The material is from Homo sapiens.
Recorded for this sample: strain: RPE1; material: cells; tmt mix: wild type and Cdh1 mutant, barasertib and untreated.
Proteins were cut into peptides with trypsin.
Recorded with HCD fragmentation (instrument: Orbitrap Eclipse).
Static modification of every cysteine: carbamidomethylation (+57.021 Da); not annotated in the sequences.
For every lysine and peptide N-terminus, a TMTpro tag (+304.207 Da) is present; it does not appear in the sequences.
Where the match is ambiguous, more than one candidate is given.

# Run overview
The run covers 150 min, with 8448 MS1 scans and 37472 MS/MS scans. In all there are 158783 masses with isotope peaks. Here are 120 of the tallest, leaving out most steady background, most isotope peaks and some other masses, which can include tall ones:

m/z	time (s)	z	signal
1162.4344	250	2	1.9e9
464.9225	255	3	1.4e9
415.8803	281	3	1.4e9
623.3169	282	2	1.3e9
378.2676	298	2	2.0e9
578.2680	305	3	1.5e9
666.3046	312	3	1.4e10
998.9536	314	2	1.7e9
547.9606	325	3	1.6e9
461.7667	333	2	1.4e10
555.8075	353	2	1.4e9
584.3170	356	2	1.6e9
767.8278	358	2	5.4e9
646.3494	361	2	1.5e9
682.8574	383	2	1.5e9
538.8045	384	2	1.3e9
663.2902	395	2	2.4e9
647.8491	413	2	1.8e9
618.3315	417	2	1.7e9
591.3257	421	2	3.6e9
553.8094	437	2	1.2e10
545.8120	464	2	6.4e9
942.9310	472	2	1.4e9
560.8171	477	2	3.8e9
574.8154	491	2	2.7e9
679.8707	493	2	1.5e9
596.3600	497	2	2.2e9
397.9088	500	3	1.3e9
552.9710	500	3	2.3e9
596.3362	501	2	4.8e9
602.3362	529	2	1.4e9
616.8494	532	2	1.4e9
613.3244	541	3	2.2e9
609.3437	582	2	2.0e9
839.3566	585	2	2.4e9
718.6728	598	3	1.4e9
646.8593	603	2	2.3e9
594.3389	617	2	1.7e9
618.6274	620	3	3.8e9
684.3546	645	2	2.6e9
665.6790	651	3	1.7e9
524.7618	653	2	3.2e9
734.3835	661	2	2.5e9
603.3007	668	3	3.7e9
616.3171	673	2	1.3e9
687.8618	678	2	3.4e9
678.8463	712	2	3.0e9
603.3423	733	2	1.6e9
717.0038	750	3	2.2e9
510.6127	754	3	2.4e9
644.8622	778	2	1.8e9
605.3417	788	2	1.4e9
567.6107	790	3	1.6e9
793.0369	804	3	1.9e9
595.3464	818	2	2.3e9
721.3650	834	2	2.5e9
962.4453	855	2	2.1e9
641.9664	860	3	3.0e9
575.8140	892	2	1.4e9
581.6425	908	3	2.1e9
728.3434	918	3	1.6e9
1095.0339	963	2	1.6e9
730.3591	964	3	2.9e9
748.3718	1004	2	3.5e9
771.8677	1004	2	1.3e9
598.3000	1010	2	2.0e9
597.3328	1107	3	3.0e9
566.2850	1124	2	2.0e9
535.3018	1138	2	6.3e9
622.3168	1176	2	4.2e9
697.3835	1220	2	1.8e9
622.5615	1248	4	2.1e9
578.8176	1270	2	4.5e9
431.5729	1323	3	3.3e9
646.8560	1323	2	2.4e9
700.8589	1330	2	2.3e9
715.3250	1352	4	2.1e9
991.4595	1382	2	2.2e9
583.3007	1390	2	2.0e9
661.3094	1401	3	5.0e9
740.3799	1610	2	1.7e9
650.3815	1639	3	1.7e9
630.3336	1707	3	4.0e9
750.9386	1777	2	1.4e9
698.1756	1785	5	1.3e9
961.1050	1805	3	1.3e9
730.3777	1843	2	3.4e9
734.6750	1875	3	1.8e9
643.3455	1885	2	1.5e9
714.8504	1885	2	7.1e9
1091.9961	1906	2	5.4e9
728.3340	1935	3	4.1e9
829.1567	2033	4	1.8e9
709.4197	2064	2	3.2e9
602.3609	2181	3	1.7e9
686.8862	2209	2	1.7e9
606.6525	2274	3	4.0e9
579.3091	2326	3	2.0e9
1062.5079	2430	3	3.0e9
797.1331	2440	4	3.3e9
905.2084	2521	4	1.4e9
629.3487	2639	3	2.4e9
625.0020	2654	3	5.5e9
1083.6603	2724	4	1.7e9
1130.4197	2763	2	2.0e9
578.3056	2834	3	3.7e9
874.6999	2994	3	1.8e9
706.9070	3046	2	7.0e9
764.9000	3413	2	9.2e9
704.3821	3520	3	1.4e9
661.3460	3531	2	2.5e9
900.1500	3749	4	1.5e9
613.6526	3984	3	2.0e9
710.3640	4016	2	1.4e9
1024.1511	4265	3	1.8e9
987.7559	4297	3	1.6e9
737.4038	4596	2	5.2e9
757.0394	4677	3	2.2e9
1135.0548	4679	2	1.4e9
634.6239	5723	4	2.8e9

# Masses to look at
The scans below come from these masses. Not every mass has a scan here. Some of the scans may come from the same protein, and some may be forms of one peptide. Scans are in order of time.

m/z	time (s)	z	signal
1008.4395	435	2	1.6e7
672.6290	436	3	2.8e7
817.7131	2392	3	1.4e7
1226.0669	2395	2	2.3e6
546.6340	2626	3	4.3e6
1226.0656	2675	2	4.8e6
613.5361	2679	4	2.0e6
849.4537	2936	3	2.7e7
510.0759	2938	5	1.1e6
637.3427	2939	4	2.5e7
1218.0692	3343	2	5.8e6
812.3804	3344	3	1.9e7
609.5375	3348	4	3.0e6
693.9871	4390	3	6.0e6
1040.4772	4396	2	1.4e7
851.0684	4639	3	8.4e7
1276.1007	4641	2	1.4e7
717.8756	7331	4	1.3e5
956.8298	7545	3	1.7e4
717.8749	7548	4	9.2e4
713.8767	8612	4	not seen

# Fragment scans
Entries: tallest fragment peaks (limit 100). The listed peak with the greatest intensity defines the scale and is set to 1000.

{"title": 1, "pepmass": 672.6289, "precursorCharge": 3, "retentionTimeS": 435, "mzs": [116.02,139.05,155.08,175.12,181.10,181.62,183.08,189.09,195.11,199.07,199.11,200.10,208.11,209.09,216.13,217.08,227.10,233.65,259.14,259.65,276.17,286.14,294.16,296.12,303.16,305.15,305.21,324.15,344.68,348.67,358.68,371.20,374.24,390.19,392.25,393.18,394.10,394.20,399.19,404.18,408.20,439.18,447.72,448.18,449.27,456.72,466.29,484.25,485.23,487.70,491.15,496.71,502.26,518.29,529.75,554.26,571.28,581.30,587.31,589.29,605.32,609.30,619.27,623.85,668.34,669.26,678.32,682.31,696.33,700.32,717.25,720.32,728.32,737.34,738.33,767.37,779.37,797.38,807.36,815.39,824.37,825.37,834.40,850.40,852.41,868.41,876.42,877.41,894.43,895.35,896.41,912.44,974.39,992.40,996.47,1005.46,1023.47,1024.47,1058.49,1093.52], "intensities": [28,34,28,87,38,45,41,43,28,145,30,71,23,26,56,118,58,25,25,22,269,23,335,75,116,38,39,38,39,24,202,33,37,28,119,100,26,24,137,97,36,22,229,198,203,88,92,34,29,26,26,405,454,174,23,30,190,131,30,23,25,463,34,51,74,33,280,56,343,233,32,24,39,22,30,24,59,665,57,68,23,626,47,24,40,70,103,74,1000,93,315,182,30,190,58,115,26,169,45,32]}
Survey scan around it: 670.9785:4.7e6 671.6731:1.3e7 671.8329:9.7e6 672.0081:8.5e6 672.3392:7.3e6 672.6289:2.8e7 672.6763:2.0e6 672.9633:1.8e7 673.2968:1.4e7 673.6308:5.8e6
Fragment assignments:
y8-H3PO4: 894.43
y7-H3PO4: 797.38
b5: 825.37
b3: 609.30
y4: 502.26
y8++: 496.71
b4: 696.33
b6: 896.41
b4-H2O: 678.32
y2: 276.17
y6-H3PO4: 700.32
y8-H3PO4++: 447.72
b2: 449.27
y7++: 448.18
y8: 992.40
y5-H3PO4: 571.28
b7: 1024.47
SE-H2O internal: 199.07
y7-H3PO4++: 399.19
a3: 581.30
b1: 392.25
SE internal: 217.08
y7: 895.35
y1: 175.12
a4: 668.34
AQ internal: 200.10
a6: 868.41
a7: 996.47
PE internal: 227.10
b5-H2O: 807.36
SE-CO internal: 189.09
whole tag: 305.21
PPE internal: 324.15
y4-H2O: 484.25
y5: 669.26
y10-H3PO4: 1093.52
PPES(+79.97)PE internal: 717.25
PE-CO internal: 199.11
y8-H2O: 974.39
y4-NH3: 485.23
PP internal: 195.11
PPES(+79.97) internal: 491.15
PES(+79.97) internal: 394.10
y8-H2O++: 487.70
PE-H2O internal: 209.09
y2-NH3: 259.14
y5-H3PO4++: 286.14
y7-H2O++: 439.18
Matches:
  SGCSEAQPPES(+79.97)PETR: 99%
Protein: Transforming acidic coiled-coil-containing protein 3 (TACC3, Q9Y6A5)

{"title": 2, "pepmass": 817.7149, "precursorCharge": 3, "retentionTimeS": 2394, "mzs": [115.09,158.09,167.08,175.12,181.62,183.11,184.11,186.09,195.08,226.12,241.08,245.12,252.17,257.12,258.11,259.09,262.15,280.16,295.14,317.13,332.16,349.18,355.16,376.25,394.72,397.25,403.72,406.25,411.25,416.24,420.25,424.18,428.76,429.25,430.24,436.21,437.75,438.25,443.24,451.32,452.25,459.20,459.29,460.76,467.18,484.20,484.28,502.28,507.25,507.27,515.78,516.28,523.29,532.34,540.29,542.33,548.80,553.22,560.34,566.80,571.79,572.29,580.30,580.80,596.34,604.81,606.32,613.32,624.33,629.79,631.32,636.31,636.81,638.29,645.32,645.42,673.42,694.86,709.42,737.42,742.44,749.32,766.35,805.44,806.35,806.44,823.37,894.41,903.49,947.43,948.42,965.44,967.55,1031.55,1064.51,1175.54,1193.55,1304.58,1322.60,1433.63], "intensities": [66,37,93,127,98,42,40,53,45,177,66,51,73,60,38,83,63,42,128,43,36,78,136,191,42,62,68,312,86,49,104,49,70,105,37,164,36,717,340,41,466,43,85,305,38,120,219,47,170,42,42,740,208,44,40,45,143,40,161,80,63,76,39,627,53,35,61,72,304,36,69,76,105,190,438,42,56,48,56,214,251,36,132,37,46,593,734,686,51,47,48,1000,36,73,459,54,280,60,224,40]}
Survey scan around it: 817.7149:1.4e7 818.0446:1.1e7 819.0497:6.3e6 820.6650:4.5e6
Fragment assignments:
y10: 965.44
y8: 823.37
y9: 894.41
b5-H3PO4: 806.44
y11: 1064.51
b3: 624.33
y12: 1193.55
y13: 1322.60
b4: 737.42
b2: 523.29
b1: 376.25
y6: 638.29
PQ internal: 226.12
y5: 507.25
y4: 436.21
b3-CH4SO: 560.34
PQE internal: 355.16
y7: 766.35
y1: 175.12
PQEE internal: 484.20
b2-CH4SO: 459.29
EE internal: 259.09
y3: 349.18
b7-H3PO4: 1031.55
EE-H2O internal: 241.08
y2: 262.15
b3-H2O: 606.32
y13-H2O: 1304.58
AGQ internal: 257.12
b4-CH4SO: 673.42
a4: 709.42
y12-H2O: 1175.54
GQ internal: 186.09
a3: 596.34
y2-NH3: 245.12
b6-H3PO4: 903.49
y10-NH3: 948.42
y10-H2O: 947.43
y8-NH3: 806.35
GQM internal: 317.13
y14-NH3: 1433.63
QE internal: 258.11
y1-NH3: 158.09
y7-NH3: 749.32
y3-NH3: 332.16
Matches:
  AM(+15.99)TLS(+79.97)PQEEVAAGQMASSSR: 99%
Protein: Transforming acidic coiled-coil-containing protein 3 (TACC3, Q9Y6A5)

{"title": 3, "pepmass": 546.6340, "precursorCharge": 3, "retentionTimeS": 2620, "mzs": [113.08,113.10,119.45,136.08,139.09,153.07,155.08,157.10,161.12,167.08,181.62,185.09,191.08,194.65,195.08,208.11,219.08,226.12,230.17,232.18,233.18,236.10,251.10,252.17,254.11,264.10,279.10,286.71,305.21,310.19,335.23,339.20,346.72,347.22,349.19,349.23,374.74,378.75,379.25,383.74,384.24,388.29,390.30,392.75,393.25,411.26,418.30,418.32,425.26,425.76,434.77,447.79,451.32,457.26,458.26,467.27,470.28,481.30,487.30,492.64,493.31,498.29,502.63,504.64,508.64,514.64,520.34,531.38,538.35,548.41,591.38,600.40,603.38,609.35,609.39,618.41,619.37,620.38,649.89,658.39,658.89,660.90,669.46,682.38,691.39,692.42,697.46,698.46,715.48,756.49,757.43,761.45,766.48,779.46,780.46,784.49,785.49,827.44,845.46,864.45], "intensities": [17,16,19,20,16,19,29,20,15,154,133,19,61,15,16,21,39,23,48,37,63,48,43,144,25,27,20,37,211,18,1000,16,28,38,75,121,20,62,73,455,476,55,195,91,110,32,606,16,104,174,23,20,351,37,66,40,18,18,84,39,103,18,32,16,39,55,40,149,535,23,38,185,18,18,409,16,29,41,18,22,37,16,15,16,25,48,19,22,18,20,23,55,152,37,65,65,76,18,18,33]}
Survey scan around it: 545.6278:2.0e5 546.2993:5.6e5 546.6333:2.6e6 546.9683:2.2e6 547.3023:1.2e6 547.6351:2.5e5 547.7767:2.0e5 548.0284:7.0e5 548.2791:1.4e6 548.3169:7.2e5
Fragment assignments:
b1: 418.30
y2: 538.35
y3: 609.39
y1: 451.32
whole tag: 305.21
a1: 390.30
b3-H3PO4: 600.40
b2: 531.38
b5-H3PO4: 784.49
y4-CH4SO: 692.42
y2-H2O: 520.34
y3-H2O: 591.38
y5-CH4SO: 779.46
b5-H2O: 864.45
b4-H3PO4: 697.46
Matches:
  ILS(+79.97)PSM(+15.99)ASK: 95%
Protein: Transforming acidic coiled-coil-containing protein 3 (TACC3, Q9Y6A5)

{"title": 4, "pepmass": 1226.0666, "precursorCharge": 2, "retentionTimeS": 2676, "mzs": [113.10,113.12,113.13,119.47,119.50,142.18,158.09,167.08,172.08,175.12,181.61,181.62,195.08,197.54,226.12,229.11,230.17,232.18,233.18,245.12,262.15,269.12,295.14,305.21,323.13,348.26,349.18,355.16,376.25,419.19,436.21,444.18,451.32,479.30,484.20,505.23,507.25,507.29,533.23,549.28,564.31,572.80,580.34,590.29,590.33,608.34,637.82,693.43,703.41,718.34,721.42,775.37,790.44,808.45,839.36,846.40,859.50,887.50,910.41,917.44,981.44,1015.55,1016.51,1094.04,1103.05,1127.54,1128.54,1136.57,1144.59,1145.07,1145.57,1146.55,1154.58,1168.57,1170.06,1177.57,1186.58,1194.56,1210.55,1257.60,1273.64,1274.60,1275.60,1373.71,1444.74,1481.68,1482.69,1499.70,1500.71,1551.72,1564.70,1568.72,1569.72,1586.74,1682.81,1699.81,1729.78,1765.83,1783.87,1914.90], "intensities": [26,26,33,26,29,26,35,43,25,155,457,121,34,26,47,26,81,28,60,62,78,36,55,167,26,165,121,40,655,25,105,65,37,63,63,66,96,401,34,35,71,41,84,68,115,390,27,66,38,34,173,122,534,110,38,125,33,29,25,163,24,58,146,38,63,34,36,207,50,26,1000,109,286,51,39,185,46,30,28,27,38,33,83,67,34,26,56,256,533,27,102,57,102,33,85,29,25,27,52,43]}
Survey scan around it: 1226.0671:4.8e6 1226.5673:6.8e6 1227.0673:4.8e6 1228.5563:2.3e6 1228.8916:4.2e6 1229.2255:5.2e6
Same neutral mass as scan 2, in a different charge state, but 5 min later. A modification may sit on another residue here, which would move the fragments between the two sites. Recurring here: scan 2's b1, y1, y2, y3, y4 and y5.
Fragment assignments:
b1: 376.25
b5-H3PO4: 790.44
b2: 507.29
b3: 608.34
y15-CH4SO: 1499.70
b4: 721.42
whole tag: 305.21
a1: 348.26
y10-CH4SO: 917.44
y1: 175.12
y11-CH4SO: 1016.51
y9-CH4SO: 846.40
y8-CH4SO: 775.37
y3: 349.18
b3-H2O: 590.33
y4: 436.21
y5: 507.25
a3: 580.34
y2: 262.15
y6-CH4SO: 590.29
a4: 693.43
PQEE internal: 484.20
a2: 479.30
y2-NH3: 245.12
b7-H3PO4: 1015.55
b8-H3PO4: 1144.59
PQE internal: 355.16
b4-H2O: 703.41
b9-H3PO4: 1273.64
y8: 839.36
y1-NH3: 158.09
y7-CH4SO: 718.34
y13-CH4SO: 1274.60
b6-H3PO4: 887.50
y4-NH3: 419.19
y9: 910.41
y10: 981.44
Matches:
  AMTLS(+79.97)PQEEVAAGQM(+15.99)ASSSR: 99%
Protein: Transforming acidic coiled-coil-containing protein 3 (TACC3, Q9Y6A5)

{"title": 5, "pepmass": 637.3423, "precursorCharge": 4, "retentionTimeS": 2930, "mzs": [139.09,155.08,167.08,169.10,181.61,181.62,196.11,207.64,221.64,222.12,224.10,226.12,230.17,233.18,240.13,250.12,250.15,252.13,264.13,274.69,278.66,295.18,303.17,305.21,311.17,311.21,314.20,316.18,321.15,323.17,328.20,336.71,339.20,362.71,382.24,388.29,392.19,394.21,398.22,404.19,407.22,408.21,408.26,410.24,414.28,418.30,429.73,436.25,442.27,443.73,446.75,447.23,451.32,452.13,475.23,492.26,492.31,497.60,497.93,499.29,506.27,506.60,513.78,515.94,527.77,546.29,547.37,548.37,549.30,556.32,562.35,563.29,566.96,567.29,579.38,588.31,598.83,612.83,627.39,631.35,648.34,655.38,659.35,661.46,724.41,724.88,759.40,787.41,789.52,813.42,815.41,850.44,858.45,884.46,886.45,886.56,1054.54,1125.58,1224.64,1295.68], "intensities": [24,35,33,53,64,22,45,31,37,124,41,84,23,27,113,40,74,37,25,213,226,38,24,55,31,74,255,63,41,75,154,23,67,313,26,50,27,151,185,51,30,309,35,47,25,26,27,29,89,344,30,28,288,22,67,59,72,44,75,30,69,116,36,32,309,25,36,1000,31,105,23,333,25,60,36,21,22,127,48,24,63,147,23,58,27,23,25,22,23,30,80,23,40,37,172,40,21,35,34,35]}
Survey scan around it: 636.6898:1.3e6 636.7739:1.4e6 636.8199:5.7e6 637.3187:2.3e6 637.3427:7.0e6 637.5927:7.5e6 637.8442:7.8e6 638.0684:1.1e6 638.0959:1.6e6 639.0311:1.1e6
Fragment assignments:
y2: 548.37
b6++: 443.73
b9++: 563.29
b8++: 527.77
b5++: 408.21
y1: 451.32
b3++: 278.66
y2++: 274.69
b6: 886.45
b4++: 328.20
b4: 655.38
b10++: 612.83
APA internal: 240.13
b3: 556.32
b1: 442.27
PGA internal: 226.12
b5: 815.41
PPGA internal: 323.17
b2++: 250.15
y7++: 492.31
PAAV internal: 339.20
b11++: 648.34
y8-NH3++: 567.29
b7++: 492.26
y3: 661.46
whole tag: 305.21
AP internal: 169.10
a4: 627.39
PAAVA internal: 410.24
y6: 886.56
a6: 858.45
PPG internal: 252.13
b1++: 221.64
b9: 1125.58
PG internal: 155.08
b11: 1295.68
b10: 1224.64
APAA internal: 311.17
b2: 499.29
PPGAI internal: 436.25
a1: 414.28
y5: 789.52
b8: 1054.54
Matches:
  HGGVCAPAAVATS(+79.97)PPGAIPK: 90%
  HGGVCAPAAVAT(+79.97)SPPGAIPK: 10%
Protein: Transforming acidic coiled-coil-containing protein 3 (TACC3, Q9Y6A5)

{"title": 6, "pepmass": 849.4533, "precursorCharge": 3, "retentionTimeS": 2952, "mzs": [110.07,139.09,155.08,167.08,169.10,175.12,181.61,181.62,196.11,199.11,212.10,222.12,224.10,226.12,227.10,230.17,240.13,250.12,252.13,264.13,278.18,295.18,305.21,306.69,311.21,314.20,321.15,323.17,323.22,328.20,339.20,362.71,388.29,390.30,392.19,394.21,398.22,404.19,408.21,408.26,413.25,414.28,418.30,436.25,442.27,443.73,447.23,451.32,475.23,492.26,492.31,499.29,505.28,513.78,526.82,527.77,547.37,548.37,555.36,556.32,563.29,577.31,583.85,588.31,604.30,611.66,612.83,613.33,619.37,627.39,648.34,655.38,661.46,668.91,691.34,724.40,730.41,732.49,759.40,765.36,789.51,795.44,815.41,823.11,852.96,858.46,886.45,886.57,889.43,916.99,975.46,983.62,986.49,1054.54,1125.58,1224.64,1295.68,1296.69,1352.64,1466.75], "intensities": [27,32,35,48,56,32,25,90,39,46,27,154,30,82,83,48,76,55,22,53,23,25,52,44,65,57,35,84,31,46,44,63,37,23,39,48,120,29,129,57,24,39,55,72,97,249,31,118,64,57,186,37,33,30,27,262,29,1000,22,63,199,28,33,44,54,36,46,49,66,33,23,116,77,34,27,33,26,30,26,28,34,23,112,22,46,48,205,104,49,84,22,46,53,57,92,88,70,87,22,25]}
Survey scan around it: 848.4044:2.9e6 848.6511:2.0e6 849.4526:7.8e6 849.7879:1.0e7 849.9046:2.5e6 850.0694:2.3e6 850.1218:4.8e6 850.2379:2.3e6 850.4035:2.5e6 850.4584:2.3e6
The same neutral mass as scan 5, in a different charge state and at about the same time. The peaks in common include scan 5's b11, b11++, y1, y2, y3, y5, y6 and y7++.
Fragment assignments:
y2: 548.37
b8++: 527.77
b6++: 443.73
b6: 886.45
b9++: 563.29
y7++: 492.31
b5++: 408.21
y1: 451.32
b4: 655.38
b5: 815.41
y6: 886.57
b1: 442.27
b9: 1125.58
b10: 1224.64
b11 M+1: 1296.69
PPGA internal: 323.17
PGA internal: 226.12
y3: 661.46
APA internal: 240.13
PPGAI internal: 436.25
b11: 1295.68
b3: 556.32
b7++: 492.26
b8: 1054.54
AP internal: 169.10
whole tag: 305.21
b10++ M+1: 613.33
a6: 858.46
b4++: 328.20
b10++: 612.83
y7: 983.62
PAAV internal: 339.20
a1: 414.28
b2: 499.29
PG internal: 155.08
y5: 789.51
a4: 627.39
y4: 732.49
Imm-H: 110.07
y8-H3PO4++: 526.82
b11++: 648.34
PPG internal: 252.13
Matches:
  HGGVCAPAAVATS(+79.97)PPGAIPK: 95%
Protein: Transforming acidic coiled-coil-containing protein 3 (TACC3, Q9Y6A5)

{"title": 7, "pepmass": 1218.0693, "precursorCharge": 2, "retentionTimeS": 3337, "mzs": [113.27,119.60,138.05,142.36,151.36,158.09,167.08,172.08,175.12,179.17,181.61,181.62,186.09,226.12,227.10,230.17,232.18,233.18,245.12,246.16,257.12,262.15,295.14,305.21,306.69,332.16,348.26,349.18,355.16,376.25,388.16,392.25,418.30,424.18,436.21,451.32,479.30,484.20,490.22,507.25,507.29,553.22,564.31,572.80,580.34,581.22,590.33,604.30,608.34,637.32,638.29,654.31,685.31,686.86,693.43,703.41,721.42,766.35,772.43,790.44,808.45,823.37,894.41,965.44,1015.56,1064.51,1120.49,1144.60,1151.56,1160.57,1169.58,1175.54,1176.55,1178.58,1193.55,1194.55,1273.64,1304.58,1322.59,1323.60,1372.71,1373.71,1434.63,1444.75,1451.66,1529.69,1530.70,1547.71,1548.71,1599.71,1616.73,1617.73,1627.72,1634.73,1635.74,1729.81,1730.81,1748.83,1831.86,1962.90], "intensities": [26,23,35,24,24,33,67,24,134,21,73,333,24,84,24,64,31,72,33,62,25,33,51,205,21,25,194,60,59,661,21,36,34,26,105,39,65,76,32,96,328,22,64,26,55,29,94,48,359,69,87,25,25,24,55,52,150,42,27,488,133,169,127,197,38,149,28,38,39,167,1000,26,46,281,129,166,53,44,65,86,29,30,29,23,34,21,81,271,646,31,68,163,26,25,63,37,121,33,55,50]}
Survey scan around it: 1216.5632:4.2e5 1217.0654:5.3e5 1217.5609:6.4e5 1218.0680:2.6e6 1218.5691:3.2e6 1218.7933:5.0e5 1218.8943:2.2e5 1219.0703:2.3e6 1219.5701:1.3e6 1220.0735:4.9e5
Compared with scan 4, the neutral mass is about 15.99 Da lighter. Shared peaks include scan 4's b2, b3, b4, y1, y2, y3, y4 and y5. Moved by the same mass: that scan's y8 to 823.37, y9 to 894.41, y10 to 965.44.
Fragment assignments:
b1: 376.25
b5-H3PO4: 790.44
b3: 608.34
b2: 507.29
y15: 1547.71
whole tag: 305.21
y10: 965.44
a1: 348.26
y8: 823.37
y12 M+1: 1194.55
b4: 721.42
y11: 1064.51
y1: 175.12
y12: 1193.55
y9: 894.41
y4: 436.21
y5: 507.25
b3-H2O: 590.33
y6: 638.29
y13 M+1: 1323.60
PQ internal: 226.12
PQEE internal: 484.20
y16-H3PO4: 1616.73
a2: 479.30
y13: 1322.59
y3: 349.18
PQE internal: 355.16
a3: 580.34
a4: 693.43
b9-H3PO4: 1273.64
b4-H2O: 703.41
y13-H2O: 1304.58
y7: 766.35
b8-H3PO4: 1144.60
b7-H3PO4: 1015.56
y17-H3PO4: 1729.81
y1-NH3: 158.09
y2: 262.15
y2-NH3: 245.12
y5-NH3: 490.22
b10-H3PO4 M+1: 1373.71
b10-H3PO4: 1372.71
y12-H2O: 1175.54
y3-NH3: 332.16
AGQ internal: 257.12
PQEEVA internal: 654.31
GQ internal: 186.09
AGQM internal: 388.16
y15-H2O: 1529.69
Matches:
  AMTLS(+79.97)PQEEVAAGQMASSSR: 99%
Protein: Transforming acidic coiled-coil-containing protein 3 (TACC3, Q9Y6A5)

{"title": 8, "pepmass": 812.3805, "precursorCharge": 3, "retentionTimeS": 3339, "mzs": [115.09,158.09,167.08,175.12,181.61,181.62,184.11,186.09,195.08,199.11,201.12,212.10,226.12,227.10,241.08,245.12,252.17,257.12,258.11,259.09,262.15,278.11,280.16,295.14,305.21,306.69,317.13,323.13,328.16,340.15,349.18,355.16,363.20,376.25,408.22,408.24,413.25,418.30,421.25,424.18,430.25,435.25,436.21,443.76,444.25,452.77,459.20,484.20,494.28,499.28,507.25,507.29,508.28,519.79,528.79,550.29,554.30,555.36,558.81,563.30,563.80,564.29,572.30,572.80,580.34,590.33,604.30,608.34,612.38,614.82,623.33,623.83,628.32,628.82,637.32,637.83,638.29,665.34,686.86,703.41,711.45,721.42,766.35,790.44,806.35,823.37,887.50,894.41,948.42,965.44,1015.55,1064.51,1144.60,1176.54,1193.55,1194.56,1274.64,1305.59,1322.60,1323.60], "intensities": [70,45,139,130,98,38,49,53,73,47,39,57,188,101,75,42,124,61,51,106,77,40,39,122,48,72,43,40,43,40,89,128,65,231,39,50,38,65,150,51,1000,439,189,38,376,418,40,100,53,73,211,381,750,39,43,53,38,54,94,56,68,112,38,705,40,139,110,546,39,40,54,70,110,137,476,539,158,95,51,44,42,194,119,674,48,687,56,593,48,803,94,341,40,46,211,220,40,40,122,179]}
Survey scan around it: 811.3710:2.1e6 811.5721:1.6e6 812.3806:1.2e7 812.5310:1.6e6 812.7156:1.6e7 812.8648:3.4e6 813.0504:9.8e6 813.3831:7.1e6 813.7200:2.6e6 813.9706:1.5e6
Same neutral mass as scan 7, at another charge and at about the same time. Recurring here: scan 7's y6, y7, y8, y9, y10, y11, y12 and y13.
Fragment assignments:
y10: 965.44
y8: 823.37
b5-H3PO4: 790.44
y9: 894.41
b3: 608.34
b2: 507.29
y11: 1064.51
b1: 376.25
y12 M+1: 1194.56
y12: 1193.55
y5: 507.25
b4: 721.42
y4: 436.21
PQ internal: 226.12
y13 M+1: 1323.60
y6: 638.29
b3-H2O: 590.33
y1: 175.12
PQE internal: 355.16
y13: 1322.60
y7: 766.35
EE internal: 259.09
PQEE internal: 484.20
b7-H3PO4: 1015.55
y3: 349.18
y2: 262.15
EE-H2O internal: 241.08
AGQ internal: 257.12
b6-H3PO4: 887.50
GQ internal: 186.09
QE internal: 258.11
y8-NH3: 806.35
y10-NH3: 948.42
whole tag: 305.21
y1-NH3: 158.09
b4-H2O: 703.41
AAGQ internal: 328.16
GQM internal: 317.13
y2-NH3: 245.12
b8-H3PO4: 1144.60
a3: 580.34
Matches:
  AMTLS(+79.97)PQEEVAAGQMASSSR: 99%
Protein: Transforming acidic coiled-coil-containing protein 3 (TACC3, Q9Y6A5)

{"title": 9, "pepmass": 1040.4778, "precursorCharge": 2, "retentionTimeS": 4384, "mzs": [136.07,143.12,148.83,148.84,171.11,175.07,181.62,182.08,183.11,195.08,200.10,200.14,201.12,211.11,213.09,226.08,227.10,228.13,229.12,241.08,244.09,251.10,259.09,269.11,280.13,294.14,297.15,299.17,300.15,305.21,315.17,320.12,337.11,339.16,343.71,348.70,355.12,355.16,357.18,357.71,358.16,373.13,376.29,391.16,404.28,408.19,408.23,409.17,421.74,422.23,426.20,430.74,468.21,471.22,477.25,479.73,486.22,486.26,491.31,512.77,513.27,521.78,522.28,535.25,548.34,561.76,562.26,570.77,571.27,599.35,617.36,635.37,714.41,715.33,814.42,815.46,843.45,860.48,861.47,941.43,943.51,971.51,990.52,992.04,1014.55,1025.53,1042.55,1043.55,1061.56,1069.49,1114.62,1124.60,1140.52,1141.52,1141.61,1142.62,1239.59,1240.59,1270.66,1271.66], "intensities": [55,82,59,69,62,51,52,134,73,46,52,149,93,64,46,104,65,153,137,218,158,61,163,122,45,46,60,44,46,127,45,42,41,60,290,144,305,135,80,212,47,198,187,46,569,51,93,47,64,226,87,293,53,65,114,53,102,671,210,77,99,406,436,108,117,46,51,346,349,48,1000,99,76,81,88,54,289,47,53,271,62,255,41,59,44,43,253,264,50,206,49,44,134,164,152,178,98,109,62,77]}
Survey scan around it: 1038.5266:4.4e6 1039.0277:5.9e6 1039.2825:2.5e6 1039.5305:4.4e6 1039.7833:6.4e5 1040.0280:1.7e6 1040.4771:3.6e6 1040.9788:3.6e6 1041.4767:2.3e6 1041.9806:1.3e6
Fragment assignments:
b4-H3PO4: 617.36
b1: 404.28
EEN-H2O internal: 355.12
b6-H3PO4: 843.45
b6: 941.43
b8-H3PO4 M+1: 1043.55
b7-H3PO4: 971.51
b8-H3PO4: 1042.55
b2: 491.31
b7: 1069.49
EEN internal: 373.13
a1: 376.29
b9-H3PO4 M+1: 1142.62
b8 M+1: 1141.52
b9-H3PO4: 1141.61
PEQ internal: 355.16
y1: 182.08
b8: 1140.52
whole tag: 305.21
y2: 269.11
b3: 548.34
b9 M+1: 1240.59
EENL internal: 486.22
b9: 1239.59
PEQA internal: 426.20
b4: 715.33
ENL internal: 357.18
b10-H3PO4 M+1: 1271.66
b5-H3PO4: 714.41
b10-H3PO4: 1270.66
y2-H2O: 251.10
NLS-H2O internal: 297.15
ENL-H2O internal: 339.16
Imm-Y: 136.07
VEE internal: 358.16
AVE internal: 300.15
NLS internal: 315.17
QAV internal: 299.17
Matches:
  VSGS(+79.97)PEQAVEENLSSY: 99%
Protein: Transforming acidic coiled-coil-containing protein 3 (TACC3, Q9Y6A5)

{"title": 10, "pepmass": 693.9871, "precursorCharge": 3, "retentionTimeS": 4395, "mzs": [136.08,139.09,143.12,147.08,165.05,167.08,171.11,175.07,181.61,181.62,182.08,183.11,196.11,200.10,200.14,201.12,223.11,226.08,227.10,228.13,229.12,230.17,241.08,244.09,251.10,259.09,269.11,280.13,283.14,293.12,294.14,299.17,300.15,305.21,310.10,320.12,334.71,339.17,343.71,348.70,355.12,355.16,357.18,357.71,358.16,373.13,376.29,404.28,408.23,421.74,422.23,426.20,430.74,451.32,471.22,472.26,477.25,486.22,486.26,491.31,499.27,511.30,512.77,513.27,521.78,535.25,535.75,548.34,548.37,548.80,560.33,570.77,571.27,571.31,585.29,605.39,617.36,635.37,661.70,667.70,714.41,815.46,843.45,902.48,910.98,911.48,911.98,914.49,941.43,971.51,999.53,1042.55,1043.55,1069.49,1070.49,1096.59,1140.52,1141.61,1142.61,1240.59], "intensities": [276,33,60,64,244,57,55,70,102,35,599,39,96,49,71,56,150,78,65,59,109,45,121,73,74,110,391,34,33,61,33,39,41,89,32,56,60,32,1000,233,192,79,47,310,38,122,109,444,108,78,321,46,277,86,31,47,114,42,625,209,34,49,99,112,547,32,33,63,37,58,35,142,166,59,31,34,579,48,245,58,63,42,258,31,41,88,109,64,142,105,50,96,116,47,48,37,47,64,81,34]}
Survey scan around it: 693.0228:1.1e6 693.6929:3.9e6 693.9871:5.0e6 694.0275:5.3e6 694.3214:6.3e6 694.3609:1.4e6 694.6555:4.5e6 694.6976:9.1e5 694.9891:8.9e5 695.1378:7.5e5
Same neutral mass as scan 9, in a different charge state and at about the same time. Shared peaks include scan 9's b1, b2, b3, b6, b7, b8, y1 and y2.
Fragment assignments:
y1: 182.08
b4-H3PO4: 617.36
b1: 404.28
y2: 269.11
Imm-Y: 136.08
b6-H3PO4: 843.45
b2: 491.31
EEN-H2O internal: 355.12
b6: 941.43
EEN internal: 373.13
b8-H3PO4 M+1: 1043.55
a1: 376.29
b7-H3PO4: 971.51
b8-H3PO4: 1042.55
whole tag: 305.21
b9-H3PO4 M+1: 1142.61
PEQ internal: 355.16
y2-H2O: 251.10
b9-H3PO4: 1141.61
b3: 548.34
b5-H3PO4: 714.41
b7 M+1: 1070.49
b7: 1069.49
ENL internal: 357.18
b8: 1140.52
PEQA internal: 426.20
EENL internal: 486.22
AVE internal: 300.15
QAV internal: 299.17
VEE internal: 358.16
ENL-H2O internal: 339.17
Matches:
  VSGS(+79.97)PEQAVEENLSSY: 99%
Protein: Transforming acidic coiled-coil-containing protein 3 (TACC3, Q9Y6A5)

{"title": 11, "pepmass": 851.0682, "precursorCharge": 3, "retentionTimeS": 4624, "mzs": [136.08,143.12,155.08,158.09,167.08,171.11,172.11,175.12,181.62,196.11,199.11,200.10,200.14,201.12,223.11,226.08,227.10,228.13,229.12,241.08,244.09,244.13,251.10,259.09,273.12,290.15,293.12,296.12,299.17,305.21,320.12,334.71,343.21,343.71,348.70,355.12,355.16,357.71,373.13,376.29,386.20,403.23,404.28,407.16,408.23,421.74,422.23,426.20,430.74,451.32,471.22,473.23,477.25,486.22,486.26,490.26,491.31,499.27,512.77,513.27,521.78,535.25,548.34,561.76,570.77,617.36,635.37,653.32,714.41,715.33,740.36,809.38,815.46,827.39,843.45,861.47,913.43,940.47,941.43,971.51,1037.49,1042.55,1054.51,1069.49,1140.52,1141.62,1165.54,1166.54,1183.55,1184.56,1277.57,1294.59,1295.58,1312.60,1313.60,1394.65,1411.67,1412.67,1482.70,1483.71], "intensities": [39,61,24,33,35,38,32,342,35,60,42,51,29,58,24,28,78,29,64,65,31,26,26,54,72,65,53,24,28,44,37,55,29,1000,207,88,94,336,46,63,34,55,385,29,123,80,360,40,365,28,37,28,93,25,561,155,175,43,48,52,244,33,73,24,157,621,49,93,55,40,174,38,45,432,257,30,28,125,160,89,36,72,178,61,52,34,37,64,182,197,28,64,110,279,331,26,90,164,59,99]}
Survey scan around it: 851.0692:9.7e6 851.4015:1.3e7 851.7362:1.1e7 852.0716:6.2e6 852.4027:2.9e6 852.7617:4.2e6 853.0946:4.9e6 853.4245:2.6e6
Against scan 9, this peptide measures about 471.24 Da heavier. Recurring here: scan 9's b1, b2, b3, b4, b6, b7 and b8. Shifted by that mass: that scan's y1 to 653.32 (y5 here), y2 to 740.36 (y6 here).
Fragment assignments:
b4-H3PO4: 617.36
y7: 827.39
b1: 404.28
y1: 175.12
y11 M+1: 1313.60
y11: 1312.60
b6-H3PO4: 843.45
y10 M+1: 1184.56
y10: 1183.55
y9: 1054.51
b2: 491.31
y6: 740.36
b6: 941.43
y4: 490.26
y8: 940.47
y13 M+1: 1483.71
PEQ internal: 355.16
y5: 653.32
y12: 1411.67
b7-H3PO4: 971.51
EEN-H2O internal: 355.12
PE internal: 227.10
b3: 548.34
y2-NH3: 273.12
b8-H3PO4: 1042.55
y2: 290.15
EE-H2O internal: 241.08
y11-H2O: 1294.59
VE internal: 229.12
y10-NH3: 1166.54
a1: 376.29
b7: 1069.49
AV-CO internal: 143.12
y13: 1482.70
LS internal: 201.12
b5-H3PO4: 714.41
y3: 403.23
EE internal: 259.09
b8: 1140.52
QA internal: 200.10
EEN internal: 373.13
whole tag: 305.21
PE-CO internal: 199.11
PEQA internal: 426.20
b4: 715.33
Imm-Y: 136.08
y7-H2O: 809.38
AV internal: 171.11
y10-H2O: 1165.54
y9-NH3: 1037.49
b9-H3PO4: 1141.62
y3-NH3: 386.20
y1-NH3: 158.09
QA-CO internal: 172.11
EN internal: 244.09
NL internal: 228.13
NL-CO internal: 200.14
QAV internal: 299.17
y4-NH3: 473.23
a6: 913.43
EN-H2O internal: 226.08
y12-NH3: 1394.65
SY internal: 251.10
EENL internal: 486.22
SY-CO internal: 223.11
Matches:
  VSGS(+79.97)PEQAVEENLSSYSLDR: 99%
Protein: Transforming acidic coiled-coil-containing protein 3 (TACC3, Q9Y6A5)

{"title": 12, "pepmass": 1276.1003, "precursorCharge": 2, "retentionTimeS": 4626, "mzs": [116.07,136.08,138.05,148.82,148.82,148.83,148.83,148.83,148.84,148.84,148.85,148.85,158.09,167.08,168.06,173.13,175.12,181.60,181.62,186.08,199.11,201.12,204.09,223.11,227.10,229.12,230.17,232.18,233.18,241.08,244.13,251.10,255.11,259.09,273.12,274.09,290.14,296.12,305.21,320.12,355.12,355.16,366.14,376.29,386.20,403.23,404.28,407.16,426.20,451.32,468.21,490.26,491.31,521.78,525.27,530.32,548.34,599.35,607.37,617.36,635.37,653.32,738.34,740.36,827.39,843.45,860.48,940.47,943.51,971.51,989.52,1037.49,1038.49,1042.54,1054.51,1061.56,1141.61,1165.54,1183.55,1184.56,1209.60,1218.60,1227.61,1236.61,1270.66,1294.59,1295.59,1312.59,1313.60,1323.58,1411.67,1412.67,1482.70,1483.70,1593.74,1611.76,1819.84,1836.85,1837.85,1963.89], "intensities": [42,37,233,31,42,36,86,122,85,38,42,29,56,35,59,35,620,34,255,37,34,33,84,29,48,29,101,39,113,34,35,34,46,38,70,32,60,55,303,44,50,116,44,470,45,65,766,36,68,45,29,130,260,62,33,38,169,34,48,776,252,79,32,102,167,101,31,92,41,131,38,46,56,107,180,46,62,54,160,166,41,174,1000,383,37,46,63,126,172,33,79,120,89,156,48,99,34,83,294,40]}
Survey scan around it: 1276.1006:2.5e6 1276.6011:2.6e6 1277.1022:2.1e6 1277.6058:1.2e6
The same neutral mass as scan 11, in a different charge state and at about the same time. Recurring here: scan 11's y6, y7, y8, y9, y10, y11, y12 and y13.
Fragment assignments:
b4-H3PO4: 617.36
b1: 404.28
y1: 175.12
a1: 376.29
whole tag: 305.21
b2: 491.31
y9: 1054.51
y11 M+1: 1313.60
b3: 548.34
y7: 827.39
y10 M+1: 1184.56
y10: 1183.55
y13 M+1: 1483.70
b7-H3PO4: 971.51
y4: 490.26
y11: 1312.59
y12 M+1: 1412.67
PEQ internal: 355.16
b8-H3PO4: 1042.54
y6: 740.36
b6-H3PO4: 843.45
y8: 940.47
y13: 1482.70
y16: 1836.85
y12: 1411.67
y5: 653.32
y2-NH3: 273.12
PEQA internal: 426.20
y3: 403.23
y11-H2O M+1: 1295.59
b9-H3PO4: 1141.61
y2: 290.14
y1-NH3: 158.09
y9-NH3 M+1: 1038.49
y10-H2O: 1165.54
y14-NH3: 1593.74
PE internal: 227.10
y9-NH3: 1037.49
y11-H2O: 1294.59
y3-NH3: 386.20
EE internal: 259.09
b3-H2O: 530.32
b10-H3PO4: 1270.66
Imm-Y: 136.08
LS-CO internal: 173.13
PE-CO internal: 199.11
y16-NH3: 1819.84
SY internal: 251.10
EE-H2O internal: 241.08
PEQAV internal: 525.27
LS internal: 201.12
SY-CO internal: 223.11
VE internal: 229.12
Matches:
  VSGS(+79.97)PEQAVEENLSSYSLDR: 99%
Protein: Transforming acidic coiled-coil-containing protein 3 (TACC3, Q9Y6A5)

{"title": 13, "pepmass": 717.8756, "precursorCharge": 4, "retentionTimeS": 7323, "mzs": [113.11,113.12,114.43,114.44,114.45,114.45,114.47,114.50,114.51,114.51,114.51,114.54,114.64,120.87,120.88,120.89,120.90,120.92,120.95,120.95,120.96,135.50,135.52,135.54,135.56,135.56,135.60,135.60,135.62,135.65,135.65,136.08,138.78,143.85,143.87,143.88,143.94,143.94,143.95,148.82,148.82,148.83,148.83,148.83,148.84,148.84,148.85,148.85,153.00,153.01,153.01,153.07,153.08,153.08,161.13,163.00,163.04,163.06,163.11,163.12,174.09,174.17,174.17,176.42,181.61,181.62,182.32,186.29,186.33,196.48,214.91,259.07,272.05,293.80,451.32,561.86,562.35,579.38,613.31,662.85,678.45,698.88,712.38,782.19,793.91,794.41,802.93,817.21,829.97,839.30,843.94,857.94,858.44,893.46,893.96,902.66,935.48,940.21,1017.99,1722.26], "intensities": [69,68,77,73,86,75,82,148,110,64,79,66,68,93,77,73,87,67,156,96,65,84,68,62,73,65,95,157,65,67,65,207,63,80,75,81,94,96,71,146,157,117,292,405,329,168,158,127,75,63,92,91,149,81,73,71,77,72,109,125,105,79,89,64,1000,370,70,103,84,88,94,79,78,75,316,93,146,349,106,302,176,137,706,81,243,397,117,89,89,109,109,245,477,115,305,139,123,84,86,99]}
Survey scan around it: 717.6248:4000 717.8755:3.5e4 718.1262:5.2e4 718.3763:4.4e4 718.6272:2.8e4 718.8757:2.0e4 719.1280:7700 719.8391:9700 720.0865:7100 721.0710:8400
Fragment assignments:
b9++: 712.38
b11++ M+1: 858.44
b10++ M+1: 794.41
y2: 579.38
y1: 451.32
b8++: 662.85
b11++: 857.94
b10++: 793.91
Imm-Y: 136.08
y3: 678.45
y2-NH3: 562.35
b12++: 893.46
b7++: 613.31
Matches:
  IMDRFEEVVYQAM(+15.99)EEVQK: 99%
Protein: Transforming acidic coiled-coil-containing protein 3 (TACC3, Q9Y6A5)

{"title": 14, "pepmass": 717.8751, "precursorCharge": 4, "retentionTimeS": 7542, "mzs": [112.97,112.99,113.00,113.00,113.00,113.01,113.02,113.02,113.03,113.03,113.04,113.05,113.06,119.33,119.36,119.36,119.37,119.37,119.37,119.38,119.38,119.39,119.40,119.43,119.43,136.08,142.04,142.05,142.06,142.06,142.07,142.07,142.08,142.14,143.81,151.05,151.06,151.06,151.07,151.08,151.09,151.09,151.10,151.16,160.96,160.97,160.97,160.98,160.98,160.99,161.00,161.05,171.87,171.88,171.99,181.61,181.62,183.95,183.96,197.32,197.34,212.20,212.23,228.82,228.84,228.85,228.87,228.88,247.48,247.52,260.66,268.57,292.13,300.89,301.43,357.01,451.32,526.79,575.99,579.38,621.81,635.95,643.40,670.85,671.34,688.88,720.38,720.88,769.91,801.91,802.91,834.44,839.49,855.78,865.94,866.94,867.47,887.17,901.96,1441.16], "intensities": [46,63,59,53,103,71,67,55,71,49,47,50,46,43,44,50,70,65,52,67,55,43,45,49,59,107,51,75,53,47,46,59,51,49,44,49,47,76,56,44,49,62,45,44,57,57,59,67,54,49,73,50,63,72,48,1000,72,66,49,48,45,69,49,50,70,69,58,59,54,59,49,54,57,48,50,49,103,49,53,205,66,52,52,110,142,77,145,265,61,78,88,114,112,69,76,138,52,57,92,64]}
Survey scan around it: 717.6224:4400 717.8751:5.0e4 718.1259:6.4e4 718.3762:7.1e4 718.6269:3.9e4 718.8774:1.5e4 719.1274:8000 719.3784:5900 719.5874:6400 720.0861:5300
Fragment assignments:
y2: 579.38
b9++: 720.38
b8++ M+1: 671.34
b8++: 670.85
Imm-Y: 136.08
y1: 451.32
b10++: 801.91
b11++: 865.94
Matches:
  IM(+15.99)DRFEEVVYQAMEEVQK: 90%
Protein: Transforming acidic coiled-coil-containing protein 3 (TACC3, Q9Y6A5)

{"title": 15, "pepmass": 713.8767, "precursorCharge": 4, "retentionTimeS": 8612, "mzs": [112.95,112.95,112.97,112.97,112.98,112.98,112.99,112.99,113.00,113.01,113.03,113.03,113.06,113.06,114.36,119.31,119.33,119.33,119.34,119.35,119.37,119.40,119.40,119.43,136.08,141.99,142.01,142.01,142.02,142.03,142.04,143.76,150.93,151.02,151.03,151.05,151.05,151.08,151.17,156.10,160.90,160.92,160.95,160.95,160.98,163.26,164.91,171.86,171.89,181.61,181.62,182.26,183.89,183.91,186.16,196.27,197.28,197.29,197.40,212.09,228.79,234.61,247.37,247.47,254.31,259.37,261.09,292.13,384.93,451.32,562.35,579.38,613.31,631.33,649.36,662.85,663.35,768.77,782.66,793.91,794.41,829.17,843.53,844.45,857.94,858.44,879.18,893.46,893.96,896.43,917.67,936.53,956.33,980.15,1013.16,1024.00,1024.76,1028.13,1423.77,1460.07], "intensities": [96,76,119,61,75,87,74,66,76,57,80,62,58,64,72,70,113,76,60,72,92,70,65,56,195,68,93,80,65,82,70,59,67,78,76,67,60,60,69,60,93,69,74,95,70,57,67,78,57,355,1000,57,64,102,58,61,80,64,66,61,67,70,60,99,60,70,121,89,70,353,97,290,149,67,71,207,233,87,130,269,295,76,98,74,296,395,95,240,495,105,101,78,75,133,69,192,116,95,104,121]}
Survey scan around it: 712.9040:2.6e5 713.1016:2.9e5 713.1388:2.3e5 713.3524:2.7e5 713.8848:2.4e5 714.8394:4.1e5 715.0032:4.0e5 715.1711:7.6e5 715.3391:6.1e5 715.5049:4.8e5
Relative to scan 14, the neutral mass is about 15.99 Da lighter. The peaks in common include that scan's y1 and y2. Moved by the same mass, divided by the ion's charge: scan 14's b8++ to 662.85, b10++ to 793.91, b11++ to 857.94.
Fragment assignments:
b12++ M+1: 893.96
b11++ M+1: 858.44
y1: 451.32
b11++: 857.94
b10++ M+1: 794.41
y2: 579.38
b10++: 793.91
b12++: 893.46
b8++ M+1: 663.35
b8++: 662.85
Imm-Y: 136.08
b7++: 613.31
y2-NH3: 562.35
y5: 936.53
Matches:
  IMDRFEEVVYQAMEEVQK: 99%
Protein: Transforming acidic coiled-coil-containing protein 3 (TACC3, Q9Y6A5)

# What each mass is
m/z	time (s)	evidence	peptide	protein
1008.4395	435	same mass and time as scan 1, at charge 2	SGCSEAQPPES(+79.97)PETR	TACC3
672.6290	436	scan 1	SGCSEAQPPES(+79.97)PETR	TACC3
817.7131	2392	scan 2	AM(+15.99)TLS(+79.97)PQEEVAAGQMASSSR	TACC3
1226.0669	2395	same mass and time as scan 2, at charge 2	AM(+15.99)TLS(+79.97)PQEEVAAGQMASSSR	TACC3
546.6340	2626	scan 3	ILS(+79.97)PSM(+15.99)ASK	TACC3
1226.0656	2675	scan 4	AMTLS(+79.97)PQEEVAAGQM(+15.99)ASSSR	TACC3
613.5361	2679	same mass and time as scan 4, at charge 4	AMTLS(+79.97)PQEEVAAGQM(+15.99)ASSSR	TACC3
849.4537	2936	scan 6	HGGVCAPAAVATS(+79.97)PPGAIPK	TACC3
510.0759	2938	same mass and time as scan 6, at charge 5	HGGVCAPAAVATS(+79.97)PPGAIPK	TACC3
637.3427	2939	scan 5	HGGVCAPAAVATS(+79.97)PPGAIPK (site uncertain)	TACC3
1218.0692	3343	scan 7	AMTLS(+79.97)PQEEVAAGQMASSSR	TACC3
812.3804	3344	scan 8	AMTLS(+79.97)PQEEVAAGQMASSSR	TACC3
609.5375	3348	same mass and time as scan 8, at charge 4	AMTLS(+79.97)PQEEVAAGQMASSSR	TACC3
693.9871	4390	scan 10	VSGS(+79.97)PEQAVEENLSSY	TACC3
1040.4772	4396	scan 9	VSGS(+79.97)PEQAVEENLSSY	TACC3
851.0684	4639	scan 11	VSGS(+79.97)PEQAVEENLSSYSLDR	TACC3
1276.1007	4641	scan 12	VSGS(+79.97)PEQAVEENLSSYSLDR	TACC3
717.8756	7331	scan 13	IMDRFEEVVYQAM(+15.99)EEVQK	TACC3
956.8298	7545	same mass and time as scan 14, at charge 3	IM(+15.99)DRFEEVVYQAMEEVQK	TACC3
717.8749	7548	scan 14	IM(+15.99)DRFEEVVYQAMEEVQK	TACC3
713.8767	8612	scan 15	IMDRFEEVVYQAMEEVQK	TACC3

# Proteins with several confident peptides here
- Scans 1, 2, 3, 4, 5, 6, 7, 8, 9, 10, 11, 12, 13, 14 and 15: 7 peptides of Transforming acidic coiled-coil-containing protein 3 (TACC3, Q9Y6A5). These scans cover residues 69-77, 174-193, 238-257, 313-332, 424-438 and 675-692 of its 838 residues.